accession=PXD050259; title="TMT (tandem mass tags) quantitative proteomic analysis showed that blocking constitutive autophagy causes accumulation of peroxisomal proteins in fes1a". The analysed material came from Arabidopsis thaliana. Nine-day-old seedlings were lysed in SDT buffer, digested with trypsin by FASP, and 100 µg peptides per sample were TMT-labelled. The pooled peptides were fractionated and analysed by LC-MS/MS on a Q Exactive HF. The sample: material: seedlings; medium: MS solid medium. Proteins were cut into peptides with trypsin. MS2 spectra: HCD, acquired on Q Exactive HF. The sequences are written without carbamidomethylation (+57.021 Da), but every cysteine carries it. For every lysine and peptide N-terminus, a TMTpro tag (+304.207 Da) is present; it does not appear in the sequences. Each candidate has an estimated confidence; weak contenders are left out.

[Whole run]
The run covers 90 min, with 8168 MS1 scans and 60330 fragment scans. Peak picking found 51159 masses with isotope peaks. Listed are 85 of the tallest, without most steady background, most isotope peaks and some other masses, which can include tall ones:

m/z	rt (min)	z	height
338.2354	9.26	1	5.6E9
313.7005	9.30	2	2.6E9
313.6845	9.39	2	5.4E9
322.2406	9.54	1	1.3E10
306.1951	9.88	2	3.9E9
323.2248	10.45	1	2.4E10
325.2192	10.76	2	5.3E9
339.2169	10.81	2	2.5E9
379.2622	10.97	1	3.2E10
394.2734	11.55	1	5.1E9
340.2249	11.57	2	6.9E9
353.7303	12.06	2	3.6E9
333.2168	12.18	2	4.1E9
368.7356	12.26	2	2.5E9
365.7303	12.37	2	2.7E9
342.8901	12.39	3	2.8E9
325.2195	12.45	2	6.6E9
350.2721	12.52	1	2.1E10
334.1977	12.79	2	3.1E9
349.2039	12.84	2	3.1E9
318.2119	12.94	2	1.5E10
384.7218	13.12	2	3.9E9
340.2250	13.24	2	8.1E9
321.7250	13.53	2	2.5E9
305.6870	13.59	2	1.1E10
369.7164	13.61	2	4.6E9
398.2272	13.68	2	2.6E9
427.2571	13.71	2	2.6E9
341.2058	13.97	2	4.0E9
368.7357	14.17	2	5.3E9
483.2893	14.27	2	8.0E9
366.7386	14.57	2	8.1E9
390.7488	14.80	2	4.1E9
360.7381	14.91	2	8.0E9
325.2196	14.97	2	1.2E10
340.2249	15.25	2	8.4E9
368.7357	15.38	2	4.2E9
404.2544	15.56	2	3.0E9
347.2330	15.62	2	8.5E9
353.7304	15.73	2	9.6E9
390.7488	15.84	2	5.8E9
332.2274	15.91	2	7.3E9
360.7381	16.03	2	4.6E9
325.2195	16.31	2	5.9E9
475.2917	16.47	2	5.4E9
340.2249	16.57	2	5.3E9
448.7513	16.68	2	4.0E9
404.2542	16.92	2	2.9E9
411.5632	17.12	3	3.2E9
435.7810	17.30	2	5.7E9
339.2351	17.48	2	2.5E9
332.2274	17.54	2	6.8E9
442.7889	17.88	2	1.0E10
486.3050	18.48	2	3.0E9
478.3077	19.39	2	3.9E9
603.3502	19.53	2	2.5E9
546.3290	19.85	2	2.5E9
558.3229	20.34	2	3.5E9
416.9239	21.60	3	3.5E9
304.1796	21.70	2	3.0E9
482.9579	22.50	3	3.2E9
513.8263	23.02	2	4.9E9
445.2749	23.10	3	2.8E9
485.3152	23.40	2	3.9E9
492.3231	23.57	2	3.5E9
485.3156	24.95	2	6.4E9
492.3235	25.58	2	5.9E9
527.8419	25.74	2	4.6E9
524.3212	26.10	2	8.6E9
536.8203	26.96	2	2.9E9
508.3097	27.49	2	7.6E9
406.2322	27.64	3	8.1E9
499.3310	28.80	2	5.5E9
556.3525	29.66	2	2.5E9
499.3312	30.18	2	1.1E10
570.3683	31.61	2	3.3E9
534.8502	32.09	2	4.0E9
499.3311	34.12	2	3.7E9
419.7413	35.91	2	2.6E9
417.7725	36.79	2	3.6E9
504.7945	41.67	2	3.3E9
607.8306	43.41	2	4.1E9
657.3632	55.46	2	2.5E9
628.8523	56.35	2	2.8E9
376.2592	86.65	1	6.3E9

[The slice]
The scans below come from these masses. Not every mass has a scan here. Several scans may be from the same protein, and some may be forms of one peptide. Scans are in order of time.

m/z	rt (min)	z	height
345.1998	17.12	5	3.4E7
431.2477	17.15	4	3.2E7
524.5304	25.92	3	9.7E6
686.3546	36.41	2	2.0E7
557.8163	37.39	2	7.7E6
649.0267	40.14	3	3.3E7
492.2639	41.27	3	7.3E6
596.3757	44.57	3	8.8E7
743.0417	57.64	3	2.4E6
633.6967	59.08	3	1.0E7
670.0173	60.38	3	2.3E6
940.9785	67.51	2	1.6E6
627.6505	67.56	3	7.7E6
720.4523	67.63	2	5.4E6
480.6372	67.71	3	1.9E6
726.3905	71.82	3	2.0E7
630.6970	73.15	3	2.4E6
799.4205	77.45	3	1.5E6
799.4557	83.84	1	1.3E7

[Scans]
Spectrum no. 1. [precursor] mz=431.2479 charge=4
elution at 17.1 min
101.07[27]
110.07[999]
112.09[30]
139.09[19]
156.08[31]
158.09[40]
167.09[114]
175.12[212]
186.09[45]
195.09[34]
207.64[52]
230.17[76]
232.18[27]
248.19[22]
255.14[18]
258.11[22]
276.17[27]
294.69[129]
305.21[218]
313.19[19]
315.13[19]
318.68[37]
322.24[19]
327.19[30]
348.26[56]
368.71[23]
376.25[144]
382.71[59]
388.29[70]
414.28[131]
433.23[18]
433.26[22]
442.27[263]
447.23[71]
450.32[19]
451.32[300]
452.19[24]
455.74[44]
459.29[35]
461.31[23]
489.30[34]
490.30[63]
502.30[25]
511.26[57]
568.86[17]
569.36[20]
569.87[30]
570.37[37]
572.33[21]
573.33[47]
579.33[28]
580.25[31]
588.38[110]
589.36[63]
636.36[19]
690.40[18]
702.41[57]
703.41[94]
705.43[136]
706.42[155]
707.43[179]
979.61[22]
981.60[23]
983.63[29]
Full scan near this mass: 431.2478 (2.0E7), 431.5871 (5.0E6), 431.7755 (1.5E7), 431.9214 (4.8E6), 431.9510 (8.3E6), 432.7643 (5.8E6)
Peak annotations: 451.32 [y1], 588.38 [y2], 294.69 [y2^2+], 572.33 [y7^2+], 442.27 [b1], 579.33 [b2], 636.36 [b3], 318.68 [b3^2+], 382.71 [b4^2+], 447.23 [b5^2+], 511.26 [b6^2+], 570.37 [y2-H2O], 414.28 [a1], 158.09 [GQ-CO internal], 167.09 [HG-CO internal], 186.09 [GQ internal], 195.09 [HG internal], 258.11 [QE internal], 315.13 [GQE internal], 452.19 [HGQE internal], 101.07 [immonium Q], 110.07 [immonium H], 305.21 [cleaved tag]
Plausible peptides:
1) HHGQEQLHK (confidence 0.99)

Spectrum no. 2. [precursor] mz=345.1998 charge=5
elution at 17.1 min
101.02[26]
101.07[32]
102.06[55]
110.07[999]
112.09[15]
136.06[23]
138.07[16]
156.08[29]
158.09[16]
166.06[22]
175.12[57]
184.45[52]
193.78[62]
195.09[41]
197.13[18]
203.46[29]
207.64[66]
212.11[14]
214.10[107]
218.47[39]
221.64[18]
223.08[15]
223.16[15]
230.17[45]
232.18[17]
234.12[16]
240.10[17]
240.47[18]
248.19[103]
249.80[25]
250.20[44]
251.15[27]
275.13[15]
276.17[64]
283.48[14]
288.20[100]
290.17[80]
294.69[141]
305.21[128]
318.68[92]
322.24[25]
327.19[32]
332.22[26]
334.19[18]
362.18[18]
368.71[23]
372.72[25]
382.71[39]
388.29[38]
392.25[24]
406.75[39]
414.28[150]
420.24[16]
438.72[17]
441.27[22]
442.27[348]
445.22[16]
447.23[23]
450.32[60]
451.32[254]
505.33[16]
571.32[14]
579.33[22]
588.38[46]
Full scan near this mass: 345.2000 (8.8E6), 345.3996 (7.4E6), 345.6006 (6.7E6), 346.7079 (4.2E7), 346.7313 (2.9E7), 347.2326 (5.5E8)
Same neutral mass as scan 1, at another charge and at about the same time. The peaks in common include that scan's b1, b2, b3^2+, b4^2+, b5^2+, y1, y2 and y2^2+.
Peak annotations: 451.32 [y1], 588.38 [y2], 294.69 [y2^2+], 442.27 [b1], 221.64 [b1^2+], 579.33 [b2], 290.17 [b2^2+], 193.78 [b2^3+], 318.68 [b3^2+], 382.71 [b4^2+], 447.23 [b5^2+], 406.75 [y4-NH3^2+], 438.72 [b5-NH3^2+], 414.28 [a1], 195.09 [HG internal], 223.16 [LH-CO internal], 251.15 [LH internal], 101.07 [immonium Q], 102.06 [immonium E], 110.07 [immonium H], 305.21 [cleaved tag]
Plausible peptides:
1) HHGQEQLHK (confidence 0.99)

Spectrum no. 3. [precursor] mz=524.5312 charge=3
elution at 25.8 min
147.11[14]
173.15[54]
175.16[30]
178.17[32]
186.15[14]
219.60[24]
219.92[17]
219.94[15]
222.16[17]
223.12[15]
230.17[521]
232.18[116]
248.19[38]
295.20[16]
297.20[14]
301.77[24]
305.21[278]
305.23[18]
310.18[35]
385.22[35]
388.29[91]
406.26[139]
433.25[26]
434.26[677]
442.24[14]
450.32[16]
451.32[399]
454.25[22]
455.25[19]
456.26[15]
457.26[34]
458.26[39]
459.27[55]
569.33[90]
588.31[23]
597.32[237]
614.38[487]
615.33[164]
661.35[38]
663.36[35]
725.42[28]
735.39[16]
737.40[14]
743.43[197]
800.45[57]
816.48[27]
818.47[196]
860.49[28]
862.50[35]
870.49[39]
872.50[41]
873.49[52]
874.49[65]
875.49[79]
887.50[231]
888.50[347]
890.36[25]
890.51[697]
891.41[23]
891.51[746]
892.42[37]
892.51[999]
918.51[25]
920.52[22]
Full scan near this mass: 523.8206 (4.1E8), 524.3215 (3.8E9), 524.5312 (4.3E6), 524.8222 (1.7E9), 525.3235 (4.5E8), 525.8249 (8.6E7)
Peak annotations: no ion series assigned
Plausible peptides: unassigned

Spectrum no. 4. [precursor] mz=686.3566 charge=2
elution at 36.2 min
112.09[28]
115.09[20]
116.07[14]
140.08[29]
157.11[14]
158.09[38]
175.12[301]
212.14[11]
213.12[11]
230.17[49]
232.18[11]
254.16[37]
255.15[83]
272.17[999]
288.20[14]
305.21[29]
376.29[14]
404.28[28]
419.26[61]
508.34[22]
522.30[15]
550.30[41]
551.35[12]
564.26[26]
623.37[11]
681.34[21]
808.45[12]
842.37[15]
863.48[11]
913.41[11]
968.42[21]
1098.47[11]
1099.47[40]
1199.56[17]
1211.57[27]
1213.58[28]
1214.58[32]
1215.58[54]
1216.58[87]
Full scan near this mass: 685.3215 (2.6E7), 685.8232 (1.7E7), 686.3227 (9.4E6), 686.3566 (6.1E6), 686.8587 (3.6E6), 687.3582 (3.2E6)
Peak annotations: 175.12 [y1], 564.26 [y4], 968.42 [y7], 404.28 [b1], 551.35 [b2], 808.45 [b4], 157.11 [y1-H2O], 158.09 [y1-NH3], 376.29 [a1], 112.09 [immonium R-NH3], 305.21 [cleaved tag]
Plausible peptides:
1) VFQECQTR (confidence 0.99)

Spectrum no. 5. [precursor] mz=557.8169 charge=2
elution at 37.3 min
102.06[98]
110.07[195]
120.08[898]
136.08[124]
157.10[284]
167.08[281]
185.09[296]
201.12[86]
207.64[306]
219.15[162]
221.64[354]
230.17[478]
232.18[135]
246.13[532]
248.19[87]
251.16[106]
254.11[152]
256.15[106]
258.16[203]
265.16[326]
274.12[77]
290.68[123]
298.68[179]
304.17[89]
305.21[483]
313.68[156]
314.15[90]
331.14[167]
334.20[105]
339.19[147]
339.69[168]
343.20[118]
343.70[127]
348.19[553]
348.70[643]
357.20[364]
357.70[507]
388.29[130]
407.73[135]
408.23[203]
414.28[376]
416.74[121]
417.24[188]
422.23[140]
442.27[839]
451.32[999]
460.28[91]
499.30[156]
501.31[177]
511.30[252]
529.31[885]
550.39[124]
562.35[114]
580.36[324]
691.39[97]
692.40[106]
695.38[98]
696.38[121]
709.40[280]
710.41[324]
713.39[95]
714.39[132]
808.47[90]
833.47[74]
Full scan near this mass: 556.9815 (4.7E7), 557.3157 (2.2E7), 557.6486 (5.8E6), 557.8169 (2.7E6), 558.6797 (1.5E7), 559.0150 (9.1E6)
Peak annotations: no ion series assigned
Plausible peptides: unidentified

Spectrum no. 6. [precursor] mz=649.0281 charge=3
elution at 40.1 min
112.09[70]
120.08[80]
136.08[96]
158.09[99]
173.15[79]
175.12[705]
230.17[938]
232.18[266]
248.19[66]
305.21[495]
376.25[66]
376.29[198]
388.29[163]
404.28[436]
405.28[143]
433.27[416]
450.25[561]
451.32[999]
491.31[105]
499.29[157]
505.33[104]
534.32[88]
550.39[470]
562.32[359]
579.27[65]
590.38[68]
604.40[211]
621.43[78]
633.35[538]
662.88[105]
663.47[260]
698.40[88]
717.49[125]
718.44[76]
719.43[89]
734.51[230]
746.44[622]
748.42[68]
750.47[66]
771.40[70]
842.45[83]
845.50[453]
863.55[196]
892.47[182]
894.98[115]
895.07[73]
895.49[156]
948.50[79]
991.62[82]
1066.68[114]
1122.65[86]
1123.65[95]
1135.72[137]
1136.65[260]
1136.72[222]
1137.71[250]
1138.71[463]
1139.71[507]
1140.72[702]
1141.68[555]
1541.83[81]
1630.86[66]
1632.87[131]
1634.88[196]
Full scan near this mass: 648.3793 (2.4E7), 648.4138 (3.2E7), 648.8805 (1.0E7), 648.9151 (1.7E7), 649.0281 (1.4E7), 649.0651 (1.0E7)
Peak annotations: 175.12 [y1], 450.25 [y3], 499.29 [y5^2+], 771.40 [y10^2+], 404.28 [b1], 491.31 [b2], 590.38 [b3], 719.43 [b4], 948.50 [b6], 748.42 [b8^2+], 158.09 [y1-NH3], 376.29 [a1], 112.09 [immonium R-NH3], 120.08 [immonium F], 305.21 [cleaved tag]
Plausible peptides:
1) VSVENDKDFQR (confidence 0.99)

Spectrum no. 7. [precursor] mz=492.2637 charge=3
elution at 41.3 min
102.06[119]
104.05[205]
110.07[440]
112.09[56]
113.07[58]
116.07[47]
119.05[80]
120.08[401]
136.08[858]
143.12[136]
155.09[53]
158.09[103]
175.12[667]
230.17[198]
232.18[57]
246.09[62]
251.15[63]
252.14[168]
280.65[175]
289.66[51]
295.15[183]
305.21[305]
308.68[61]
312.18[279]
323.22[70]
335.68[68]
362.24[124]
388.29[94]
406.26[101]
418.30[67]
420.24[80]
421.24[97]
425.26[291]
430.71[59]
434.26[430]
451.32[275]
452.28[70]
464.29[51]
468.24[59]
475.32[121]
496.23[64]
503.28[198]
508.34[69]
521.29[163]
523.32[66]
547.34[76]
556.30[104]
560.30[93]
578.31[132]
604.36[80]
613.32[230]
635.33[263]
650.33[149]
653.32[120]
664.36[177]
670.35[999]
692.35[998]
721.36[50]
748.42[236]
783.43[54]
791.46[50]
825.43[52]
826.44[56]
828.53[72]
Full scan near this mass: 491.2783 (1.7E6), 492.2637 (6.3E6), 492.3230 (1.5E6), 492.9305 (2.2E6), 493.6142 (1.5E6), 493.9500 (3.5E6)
Peak annotations: 175.12 [y1], 312.18 [y2], 425.26 [y3], 556.30 [y4], 613.32 [y5], 670.35 [y6], 335.68 [y6^2+], 783.43 [y7], 434.26 [b1], 521.29 [b2], 578.31 [b3], 635.33 [b4], 692.35 [b5], 158.09 [y1-NH3], 295.15 [y2-NH3], 653.32 [y6-NH3], 503.28 [b2-H2O], 560.30 [b3-H2O], 406.26 [a1], 664.36 [a5], 246.09 [GGM internal], 251.15 [LH internal], 102.06 [immonium E], 104.05 [immonium M], 110.07 [immonium H], 112.09 [immonium R-NH3], 305.21 [cleaved tag]
Plausible peptides:
1) ESGGGLGGMLHR (confidence 0.99)

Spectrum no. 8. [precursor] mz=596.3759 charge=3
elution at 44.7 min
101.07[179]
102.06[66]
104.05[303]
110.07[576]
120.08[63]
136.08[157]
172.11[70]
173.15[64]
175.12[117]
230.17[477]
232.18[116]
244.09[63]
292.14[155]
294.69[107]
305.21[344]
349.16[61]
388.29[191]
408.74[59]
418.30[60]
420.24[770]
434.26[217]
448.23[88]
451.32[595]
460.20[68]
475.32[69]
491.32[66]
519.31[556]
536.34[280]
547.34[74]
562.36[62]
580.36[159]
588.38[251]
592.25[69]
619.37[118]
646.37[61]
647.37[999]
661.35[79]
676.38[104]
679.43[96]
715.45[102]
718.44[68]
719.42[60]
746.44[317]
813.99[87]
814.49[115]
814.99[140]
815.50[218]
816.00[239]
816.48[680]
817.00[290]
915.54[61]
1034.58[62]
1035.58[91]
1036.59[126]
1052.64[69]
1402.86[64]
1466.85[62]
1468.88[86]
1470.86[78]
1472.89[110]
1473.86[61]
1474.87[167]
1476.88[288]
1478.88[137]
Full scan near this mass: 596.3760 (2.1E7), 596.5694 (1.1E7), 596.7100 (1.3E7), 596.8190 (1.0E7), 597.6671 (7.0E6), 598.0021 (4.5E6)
Peak annotations: 451.32 [y1], 580.36 [y2], 679.43 [y3], 434.26 [b1], 547.34 [b2], 676.38 [b3], 562.36 [y2-H2O], 102.06 [immonium E], 305.21 [cleaved tag]
Plausible peptides:
1) ELEKVEK (confidence 0.90)

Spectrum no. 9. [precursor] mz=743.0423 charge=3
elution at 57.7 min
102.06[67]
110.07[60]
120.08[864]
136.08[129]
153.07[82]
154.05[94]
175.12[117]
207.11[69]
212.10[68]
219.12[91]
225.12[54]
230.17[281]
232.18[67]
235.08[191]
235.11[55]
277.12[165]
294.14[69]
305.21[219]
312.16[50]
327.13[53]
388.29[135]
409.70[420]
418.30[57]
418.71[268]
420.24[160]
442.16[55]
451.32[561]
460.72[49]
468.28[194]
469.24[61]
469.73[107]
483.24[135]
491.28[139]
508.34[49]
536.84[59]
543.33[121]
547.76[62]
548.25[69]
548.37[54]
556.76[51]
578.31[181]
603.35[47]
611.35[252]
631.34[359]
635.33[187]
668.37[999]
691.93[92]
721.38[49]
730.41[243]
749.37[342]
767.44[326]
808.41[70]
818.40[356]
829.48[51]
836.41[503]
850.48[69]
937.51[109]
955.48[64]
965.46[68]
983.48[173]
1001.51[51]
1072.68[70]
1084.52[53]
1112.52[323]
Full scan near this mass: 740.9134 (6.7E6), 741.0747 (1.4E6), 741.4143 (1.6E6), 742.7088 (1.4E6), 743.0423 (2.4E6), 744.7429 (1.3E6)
Peak annotations: 451.32 [y1], 611.35 [y2], 668.37 [y3], 767.44 [y4], 1001.51 [y6], 420.24 [b1], 491.28 [b2], 578.31 [b3], 635.33 [b4], 749.37 [b5], 836.41 [b6], 983.48 [b7], 1112.52 [b8], 850.48 [y5-CH4SO], 937.51 [y6-CH4SO], 818.40 [b6-H2O], 965.46 [b7-H2O], 721.38 [a5], 808.41 [a6], 955.48 [a7], 1084.52 [a8], 207.11 [SF-CO internal], 235.08 [SM[Oxidation] internal], 235.11 [SF internal], 277.12 [FE internal], 102.06 [immonium E], 120.08 [immonium F], 305.21 [cleaved tag]
Plausible peptides:
1) DASGNSFELSM[Oxidation]VGCK via the M+1 peak (confidence 0.99)

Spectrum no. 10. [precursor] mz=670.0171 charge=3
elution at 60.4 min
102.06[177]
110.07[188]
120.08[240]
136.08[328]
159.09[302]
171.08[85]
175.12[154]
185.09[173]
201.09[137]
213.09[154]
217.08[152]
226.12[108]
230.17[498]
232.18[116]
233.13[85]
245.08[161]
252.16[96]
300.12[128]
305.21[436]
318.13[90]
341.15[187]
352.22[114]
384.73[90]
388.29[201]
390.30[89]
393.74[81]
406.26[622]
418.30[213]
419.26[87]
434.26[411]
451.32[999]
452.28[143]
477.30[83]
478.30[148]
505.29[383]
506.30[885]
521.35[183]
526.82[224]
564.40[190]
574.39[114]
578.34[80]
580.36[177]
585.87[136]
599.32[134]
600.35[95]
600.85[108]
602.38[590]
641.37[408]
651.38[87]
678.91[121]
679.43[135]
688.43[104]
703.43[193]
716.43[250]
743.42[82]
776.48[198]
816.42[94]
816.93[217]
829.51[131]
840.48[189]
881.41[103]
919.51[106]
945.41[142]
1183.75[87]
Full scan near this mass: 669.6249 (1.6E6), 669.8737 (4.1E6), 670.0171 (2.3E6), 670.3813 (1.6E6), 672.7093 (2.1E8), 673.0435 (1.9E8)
Peak annotations: 451.32 [y1], 564.40 [y2], 679.43 [y3], 776.48 [y4], 452.28 [b1], 599.32 [b2], 945.41 [b5], 881.41 [b5-CH4SO], 120.08 [immonium F], 305.21 [cleaved tag]
Plausible peptides:
1) FM[Oxidation]CADVTSPDLK (confidence 0.99)
Likely also present: NSPILPQDPYEK (3+), giving 580.36 [y2], 716.43 [b4], 743.42 [y3], 829.51 [b5], 840.48 [y4]

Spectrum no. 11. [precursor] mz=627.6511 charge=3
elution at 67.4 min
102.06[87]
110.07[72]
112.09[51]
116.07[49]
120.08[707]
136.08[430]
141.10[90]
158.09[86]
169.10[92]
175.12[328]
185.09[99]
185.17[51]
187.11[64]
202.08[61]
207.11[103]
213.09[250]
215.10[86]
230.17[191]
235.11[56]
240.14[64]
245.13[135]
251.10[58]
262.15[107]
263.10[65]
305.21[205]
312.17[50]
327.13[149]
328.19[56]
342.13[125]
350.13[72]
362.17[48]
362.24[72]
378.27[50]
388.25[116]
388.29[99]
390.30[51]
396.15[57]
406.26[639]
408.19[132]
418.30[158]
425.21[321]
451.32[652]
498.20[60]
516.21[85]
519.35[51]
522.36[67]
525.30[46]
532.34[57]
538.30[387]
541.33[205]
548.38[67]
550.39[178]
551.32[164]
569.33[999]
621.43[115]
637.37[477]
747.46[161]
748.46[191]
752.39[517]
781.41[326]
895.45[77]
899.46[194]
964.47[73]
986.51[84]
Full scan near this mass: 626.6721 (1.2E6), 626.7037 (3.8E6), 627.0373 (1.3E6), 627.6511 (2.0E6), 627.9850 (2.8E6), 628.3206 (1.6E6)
Peak annotations: 175.12 [y1], 262.15 [y2], 425.21 [y3], 538.30 [y4], 637.37 [y5], 752.39 [y6], 899.46 [y7], 406.26 [b1], 569.33 [b2], 781.41 [b4], 895.45 [b5], 158.09 [y1-NH3], 245.13 [y2-NH3], 408.19 [y3-NH3], 551.32 [b2-H2O], 964.47 [b6-H2O], 378.27 [a1], 541.33 [a2], 185.09 [PD-CO internal], 187.11 [DV-CO internal], 202.08 [NS internal], 207.11 [SF-CO internal], 213.09 [PD internal], 215.10 [DV internal], 235.11 [SF internal], 251.10 [YS internal], 263.10 [FD internal], 327.13 [PDN internal], 328.19 [DVI internal], 350.13 [SFD internal], 362.17 [FDV internal], 112.09 [immonium R-NH3], 120.08 [immonium F], 136.08 [immonium Y], 305.21 [cleaved tag]
Plausible peptides:
1) TYPDNSFDVIYSR (confidence 0.99)

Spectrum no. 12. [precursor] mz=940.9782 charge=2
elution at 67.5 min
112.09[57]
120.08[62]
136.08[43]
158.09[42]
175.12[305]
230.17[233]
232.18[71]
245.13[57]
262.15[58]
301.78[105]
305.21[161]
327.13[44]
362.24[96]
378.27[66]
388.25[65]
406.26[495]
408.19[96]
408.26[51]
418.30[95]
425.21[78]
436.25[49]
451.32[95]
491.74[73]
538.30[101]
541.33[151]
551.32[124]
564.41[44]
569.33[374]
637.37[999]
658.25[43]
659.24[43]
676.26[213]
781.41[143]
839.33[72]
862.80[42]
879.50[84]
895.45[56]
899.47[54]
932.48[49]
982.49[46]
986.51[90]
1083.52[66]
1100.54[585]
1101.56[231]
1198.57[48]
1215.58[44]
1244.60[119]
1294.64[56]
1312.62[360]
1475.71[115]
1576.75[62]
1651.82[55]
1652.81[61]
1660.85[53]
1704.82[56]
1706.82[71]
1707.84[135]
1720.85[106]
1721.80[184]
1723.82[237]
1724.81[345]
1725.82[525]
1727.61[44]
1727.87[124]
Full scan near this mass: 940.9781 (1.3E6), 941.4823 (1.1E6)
The same neutral mass as scan 11, at another charge and at about the same time. Recurring here: scan 11's b4, b5, y1, y2, y3, y4, y5 and y7.
Peak annotations: 175.12 [y1], 262.15 [y2], 425.21 [y3], 538.30 [y4], 637.37 [y5], 899.47 [y7], 986.51 [y8], 1100.54 [y9], 1215.58 [y10], 1312.62 [y11], 406.26 [b1], 569.33 [b2], 781.41 [b4], 895.45 [b5], 982.49 [b6], 1706.82 [b12], 158.09 [y1-NH3], 245.13 [y2-NH3], 408.19 [y3-NH3], 1083.52 [y9-NH3], 551.32 [b2-H2O], 378.27 [a1], 541.33 [a2], 327.13 [PDN internal], 676.26 [PDNSFD internal], 112.09 [immonium R-NH3], 120.08 [immonium F], 136.08 [immonium Y], 305.21 [cleaved tag]
Plausible peptides:
1) TYPDNSFDVIYSR (confidence 0.90)

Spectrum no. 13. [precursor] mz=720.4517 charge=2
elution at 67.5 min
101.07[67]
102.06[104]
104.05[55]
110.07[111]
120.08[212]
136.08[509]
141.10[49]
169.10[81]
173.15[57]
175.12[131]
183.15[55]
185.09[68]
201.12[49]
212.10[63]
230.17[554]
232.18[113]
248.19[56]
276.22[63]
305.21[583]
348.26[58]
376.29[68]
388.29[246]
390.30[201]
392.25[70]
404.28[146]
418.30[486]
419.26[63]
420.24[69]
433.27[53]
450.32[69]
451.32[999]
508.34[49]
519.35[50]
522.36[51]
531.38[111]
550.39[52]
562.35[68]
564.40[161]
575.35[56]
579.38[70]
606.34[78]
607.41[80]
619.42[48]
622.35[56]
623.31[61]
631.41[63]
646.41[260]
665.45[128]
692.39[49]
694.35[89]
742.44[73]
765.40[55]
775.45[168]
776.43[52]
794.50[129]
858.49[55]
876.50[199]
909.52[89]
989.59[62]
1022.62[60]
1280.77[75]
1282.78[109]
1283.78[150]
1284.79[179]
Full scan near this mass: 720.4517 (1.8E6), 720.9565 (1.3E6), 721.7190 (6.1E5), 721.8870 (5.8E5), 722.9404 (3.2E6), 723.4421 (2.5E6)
Peak annotations: 451.32 [y1], 564.40 [y2], 665.45 [y3], 794.50 [y4], 909.52 [y5], 418.30 [b1], 531.38 [b2], 646.41 [b3], 775.45 [b4], 876.50 [b5], 989.59 [b6], 858.49 [b5-H2O], 390.30 [a1], 102.06 [immonium E], 305.21 [cleaved tag]
Plausible peptides:
1) LLDETIK (confidence 0.90)

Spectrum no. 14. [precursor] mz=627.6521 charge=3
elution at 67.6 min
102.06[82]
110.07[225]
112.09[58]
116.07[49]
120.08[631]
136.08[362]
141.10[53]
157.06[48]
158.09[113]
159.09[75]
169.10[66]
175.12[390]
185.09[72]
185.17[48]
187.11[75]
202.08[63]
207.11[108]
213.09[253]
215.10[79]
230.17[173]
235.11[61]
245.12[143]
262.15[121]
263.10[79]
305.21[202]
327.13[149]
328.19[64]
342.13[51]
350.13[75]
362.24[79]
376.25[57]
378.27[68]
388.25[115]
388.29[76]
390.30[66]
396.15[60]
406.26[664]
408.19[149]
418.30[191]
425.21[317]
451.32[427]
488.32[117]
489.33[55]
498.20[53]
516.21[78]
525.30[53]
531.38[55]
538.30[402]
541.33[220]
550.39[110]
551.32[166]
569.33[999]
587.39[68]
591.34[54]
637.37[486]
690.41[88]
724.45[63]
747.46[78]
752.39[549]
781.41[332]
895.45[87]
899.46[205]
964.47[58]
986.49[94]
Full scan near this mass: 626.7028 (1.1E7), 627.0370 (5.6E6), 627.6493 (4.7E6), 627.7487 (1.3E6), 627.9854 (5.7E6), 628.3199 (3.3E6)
The same precursor as scan 11 and at about the same time. Shared peaks include that scan's b5, y1, y2, y3, y4, y5, y6 and y7.
Peak annotations: 175.12 [y1], 262.15 [y2], 425.21 [y3], 538.30 [y4], 637.37 [y5], 752.39 [y6], 899.46 [y7], 986.49 [y8], 406.26 [b1], 569.33 [b2], 781.41 [b4], 895.45 [b5], 158.09 [y1-NH3], 245.12 [y2-NH3], 408.19 [y3-NH3], 551.32 [b2-H2O], 964.47 [b6-H2O], 378.27 [a1], 541.33 [a2], 185.09 [PD-CO internal], 187.11 [DV-CO internal], 202.08 [NS internal], 207.11 [SF-CO internal], 213.09 [PD internal], 215.10 [DV internal], 235.11 [SF internal], 263.10 [FD internal], 327.13 [PDN internal], 328.19 [DVI internal], 350.13 [SFD internal], 112.09 [immonium R-NH3], 120.08 [immonium F], 136.08 [immonium Y], 305.21 [cleaved tag]
Plausible peptides:
1) TYPDNSFDVIYSR (confidence 0.99)

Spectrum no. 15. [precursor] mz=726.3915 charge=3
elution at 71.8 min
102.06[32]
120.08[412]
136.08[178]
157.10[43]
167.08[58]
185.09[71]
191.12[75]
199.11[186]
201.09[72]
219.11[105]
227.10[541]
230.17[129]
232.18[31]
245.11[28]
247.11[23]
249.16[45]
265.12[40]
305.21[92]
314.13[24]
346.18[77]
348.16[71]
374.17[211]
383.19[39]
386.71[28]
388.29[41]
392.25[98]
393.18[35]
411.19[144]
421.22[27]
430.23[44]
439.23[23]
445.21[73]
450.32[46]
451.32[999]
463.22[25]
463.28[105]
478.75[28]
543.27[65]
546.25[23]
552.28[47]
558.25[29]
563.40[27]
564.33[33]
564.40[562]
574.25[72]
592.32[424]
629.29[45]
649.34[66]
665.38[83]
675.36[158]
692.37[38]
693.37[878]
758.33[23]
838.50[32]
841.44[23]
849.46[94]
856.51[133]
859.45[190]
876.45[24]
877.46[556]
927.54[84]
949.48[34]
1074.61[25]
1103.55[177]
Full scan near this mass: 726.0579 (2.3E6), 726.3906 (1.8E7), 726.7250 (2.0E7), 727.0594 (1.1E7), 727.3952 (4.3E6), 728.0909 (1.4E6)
Peak annotations: 451.32 [y1], 564.40 [y2], 856.51 [y4], 927.54 [y5], 1074.61 [y6], 392.25 [b1], 463.28 [b2], 592.32 [b3], 693.37 [b4], 877.46 [b6], 1103.55 [b8], 838.50 [y4-H2O], 675.36 [b4-H2O], 859.45 [b6-H2O], 564.33 [a3], 665.38 [a4], 849.46 [a6], 157.10 [PS-CO internal], 167.08 [PS-H2O internal], 185.09 [PS internal], 191.12 [FA-CO internal], 199.11 [TP internal], 201.09 [AE internal], 219.11 [FA internal], 227.10 [PE internal], 314.13 [SPE internal], 348.16 [EFA internal], 374.17 [PEF internal], 383.19 [TPSP internal], 411.19 [PSPE internal], 445.21 [PEFA internal], 558.25 [PSPEF internal], 574.25 [PEFAE internal], 629.29 [PSPEFA internal], 102.06 [immonium E], 120.08 [immonium F], 136.08 [immonium Y], 305.21 [cleaved tag]
Plausible peptides:
1) SAETPSPEFAEYIK (confidence 0.99)

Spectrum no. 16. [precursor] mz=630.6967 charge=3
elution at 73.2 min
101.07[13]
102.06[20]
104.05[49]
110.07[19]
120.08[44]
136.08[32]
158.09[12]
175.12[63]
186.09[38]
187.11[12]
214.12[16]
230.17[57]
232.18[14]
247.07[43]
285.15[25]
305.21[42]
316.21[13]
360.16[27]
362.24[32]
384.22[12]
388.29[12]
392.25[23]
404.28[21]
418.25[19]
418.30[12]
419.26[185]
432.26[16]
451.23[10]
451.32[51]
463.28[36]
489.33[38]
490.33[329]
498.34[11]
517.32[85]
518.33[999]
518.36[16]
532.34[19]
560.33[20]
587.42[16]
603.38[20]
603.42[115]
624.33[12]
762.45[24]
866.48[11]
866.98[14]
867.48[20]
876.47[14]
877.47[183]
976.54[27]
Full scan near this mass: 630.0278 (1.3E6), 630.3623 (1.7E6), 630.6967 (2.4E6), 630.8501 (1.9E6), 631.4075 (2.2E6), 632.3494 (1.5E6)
Peak annotations: 175.12 [y1], 404.28 [b1], 532.34 [b2], 158.09 [y1-NH3], 101.07 [immonium Q], 102.06 [immonium E], 305.21 [cleaved tag]
Plausible peptides:
1) VQQTAEILEEIRR via the M+1 peak (confidence 0.35)

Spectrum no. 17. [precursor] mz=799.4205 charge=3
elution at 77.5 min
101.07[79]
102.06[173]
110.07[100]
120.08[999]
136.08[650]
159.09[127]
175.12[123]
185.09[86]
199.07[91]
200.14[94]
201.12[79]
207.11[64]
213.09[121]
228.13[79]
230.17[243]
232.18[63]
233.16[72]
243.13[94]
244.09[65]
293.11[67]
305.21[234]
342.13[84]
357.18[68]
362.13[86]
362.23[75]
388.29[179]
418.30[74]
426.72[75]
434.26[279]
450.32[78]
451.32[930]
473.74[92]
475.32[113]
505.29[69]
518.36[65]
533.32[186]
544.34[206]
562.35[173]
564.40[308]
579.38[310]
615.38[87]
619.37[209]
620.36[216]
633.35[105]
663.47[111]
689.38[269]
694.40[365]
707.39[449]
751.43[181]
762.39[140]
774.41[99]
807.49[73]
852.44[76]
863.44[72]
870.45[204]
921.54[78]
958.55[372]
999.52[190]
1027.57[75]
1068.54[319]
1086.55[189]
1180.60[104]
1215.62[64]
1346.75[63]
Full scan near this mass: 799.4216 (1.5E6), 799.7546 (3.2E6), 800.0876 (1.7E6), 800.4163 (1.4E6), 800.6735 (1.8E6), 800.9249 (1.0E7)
Peak annotations: 451.32 [y1], 579.38 [y2], 694.40 [y3], 807.49 [y4], 921.54 [y5], 434.26 [b1], 533.32 [b2], 620.36 [b3], 707.39 [b4], 870.45 [b5], 562.35 [y2-NH3], 689.38 [b4-H2O], 852.44 [b5-H2O], 200.14 [NL-CO internal], 228.13 [NL internal], 243.13 [LE internal], 244.09 [EN internal], 293.11 [YE internal], 357.18 [LEN internal], 101.07 [immonium Q], 102.06 [immonium E], 120.08 [immonium F], 136.08 [immonium Y], 305.21 [cleaved tag]
Plausible peptides:
1) EVSSYESFLENLDQK (confidence 0.99)

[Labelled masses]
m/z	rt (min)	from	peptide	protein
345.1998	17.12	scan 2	HHGQEQLHK	RAB18
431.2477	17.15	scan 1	HHGQEQLHK	RAB18
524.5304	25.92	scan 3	unknown	-
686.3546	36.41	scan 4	VFQECQTR	NMT2 (or a close relative)
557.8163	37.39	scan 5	unknown	-
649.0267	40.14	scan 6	VSVENDKDFQR	NMT2
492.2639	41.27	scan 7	ESGGGLGGMLHR	RAB18
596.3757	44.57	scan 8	ELEKVEK	NMT2
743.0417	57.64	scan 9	DASGNSFELSM[Oxidation]VGCK via the M+1 peak	NMT2
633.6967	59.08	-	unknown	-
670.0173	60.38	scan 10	FM[Oxidation]CADVTSPDLK	NMT2 (or a close relative)
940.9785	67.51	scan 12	TYPDNSFDVIYSR	NMT2
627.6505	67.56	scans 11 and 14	TYPDNSFDVIYSR	NMT2
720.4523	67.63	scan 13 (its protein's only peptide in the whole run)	LLDETIK	Small acidic-like protein (Q9SRT8) (rests on one peptide)
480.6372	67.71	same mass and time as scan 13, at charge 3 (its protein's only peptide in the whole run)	LLDETIK	Small acidic-like protein (Q9SRT8) (rests on one peptide)
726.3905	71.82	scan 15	SAETPSPEFAEYIK	NMT2
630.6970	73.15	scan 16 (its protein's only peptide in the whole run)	VQQTAEILEEIRR via the M+1 peak (only a guess)	Uncharacterized protein (A0A654E7L6), if the peptide is right (rests on one peptide)
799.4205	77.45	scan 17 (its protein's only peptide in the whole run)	EVSSYESFLENLDQK	Uncharacterized protein (A0A654E7L6) (rests on one peptide)
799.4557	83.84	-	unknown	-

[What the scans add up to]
- Scans 1, 2 and 7: 2 peptides of Dehydrin Rab18 (RAB18, P30185). These scans cover residues 88-108 of its 186 residues.
- Scans 4, 6, 8, 9, 10, 11, 12, 14 and 15: 7 peptides of Phosphoethanolamine N-methyltransferase 2 (NMT2, Q944H0). These scans cover residues 103-114, 185-207, 229-239, 343-355, 389-402 and 442-448 of its 491 residues. 2 of the peptides could also come from a close relative.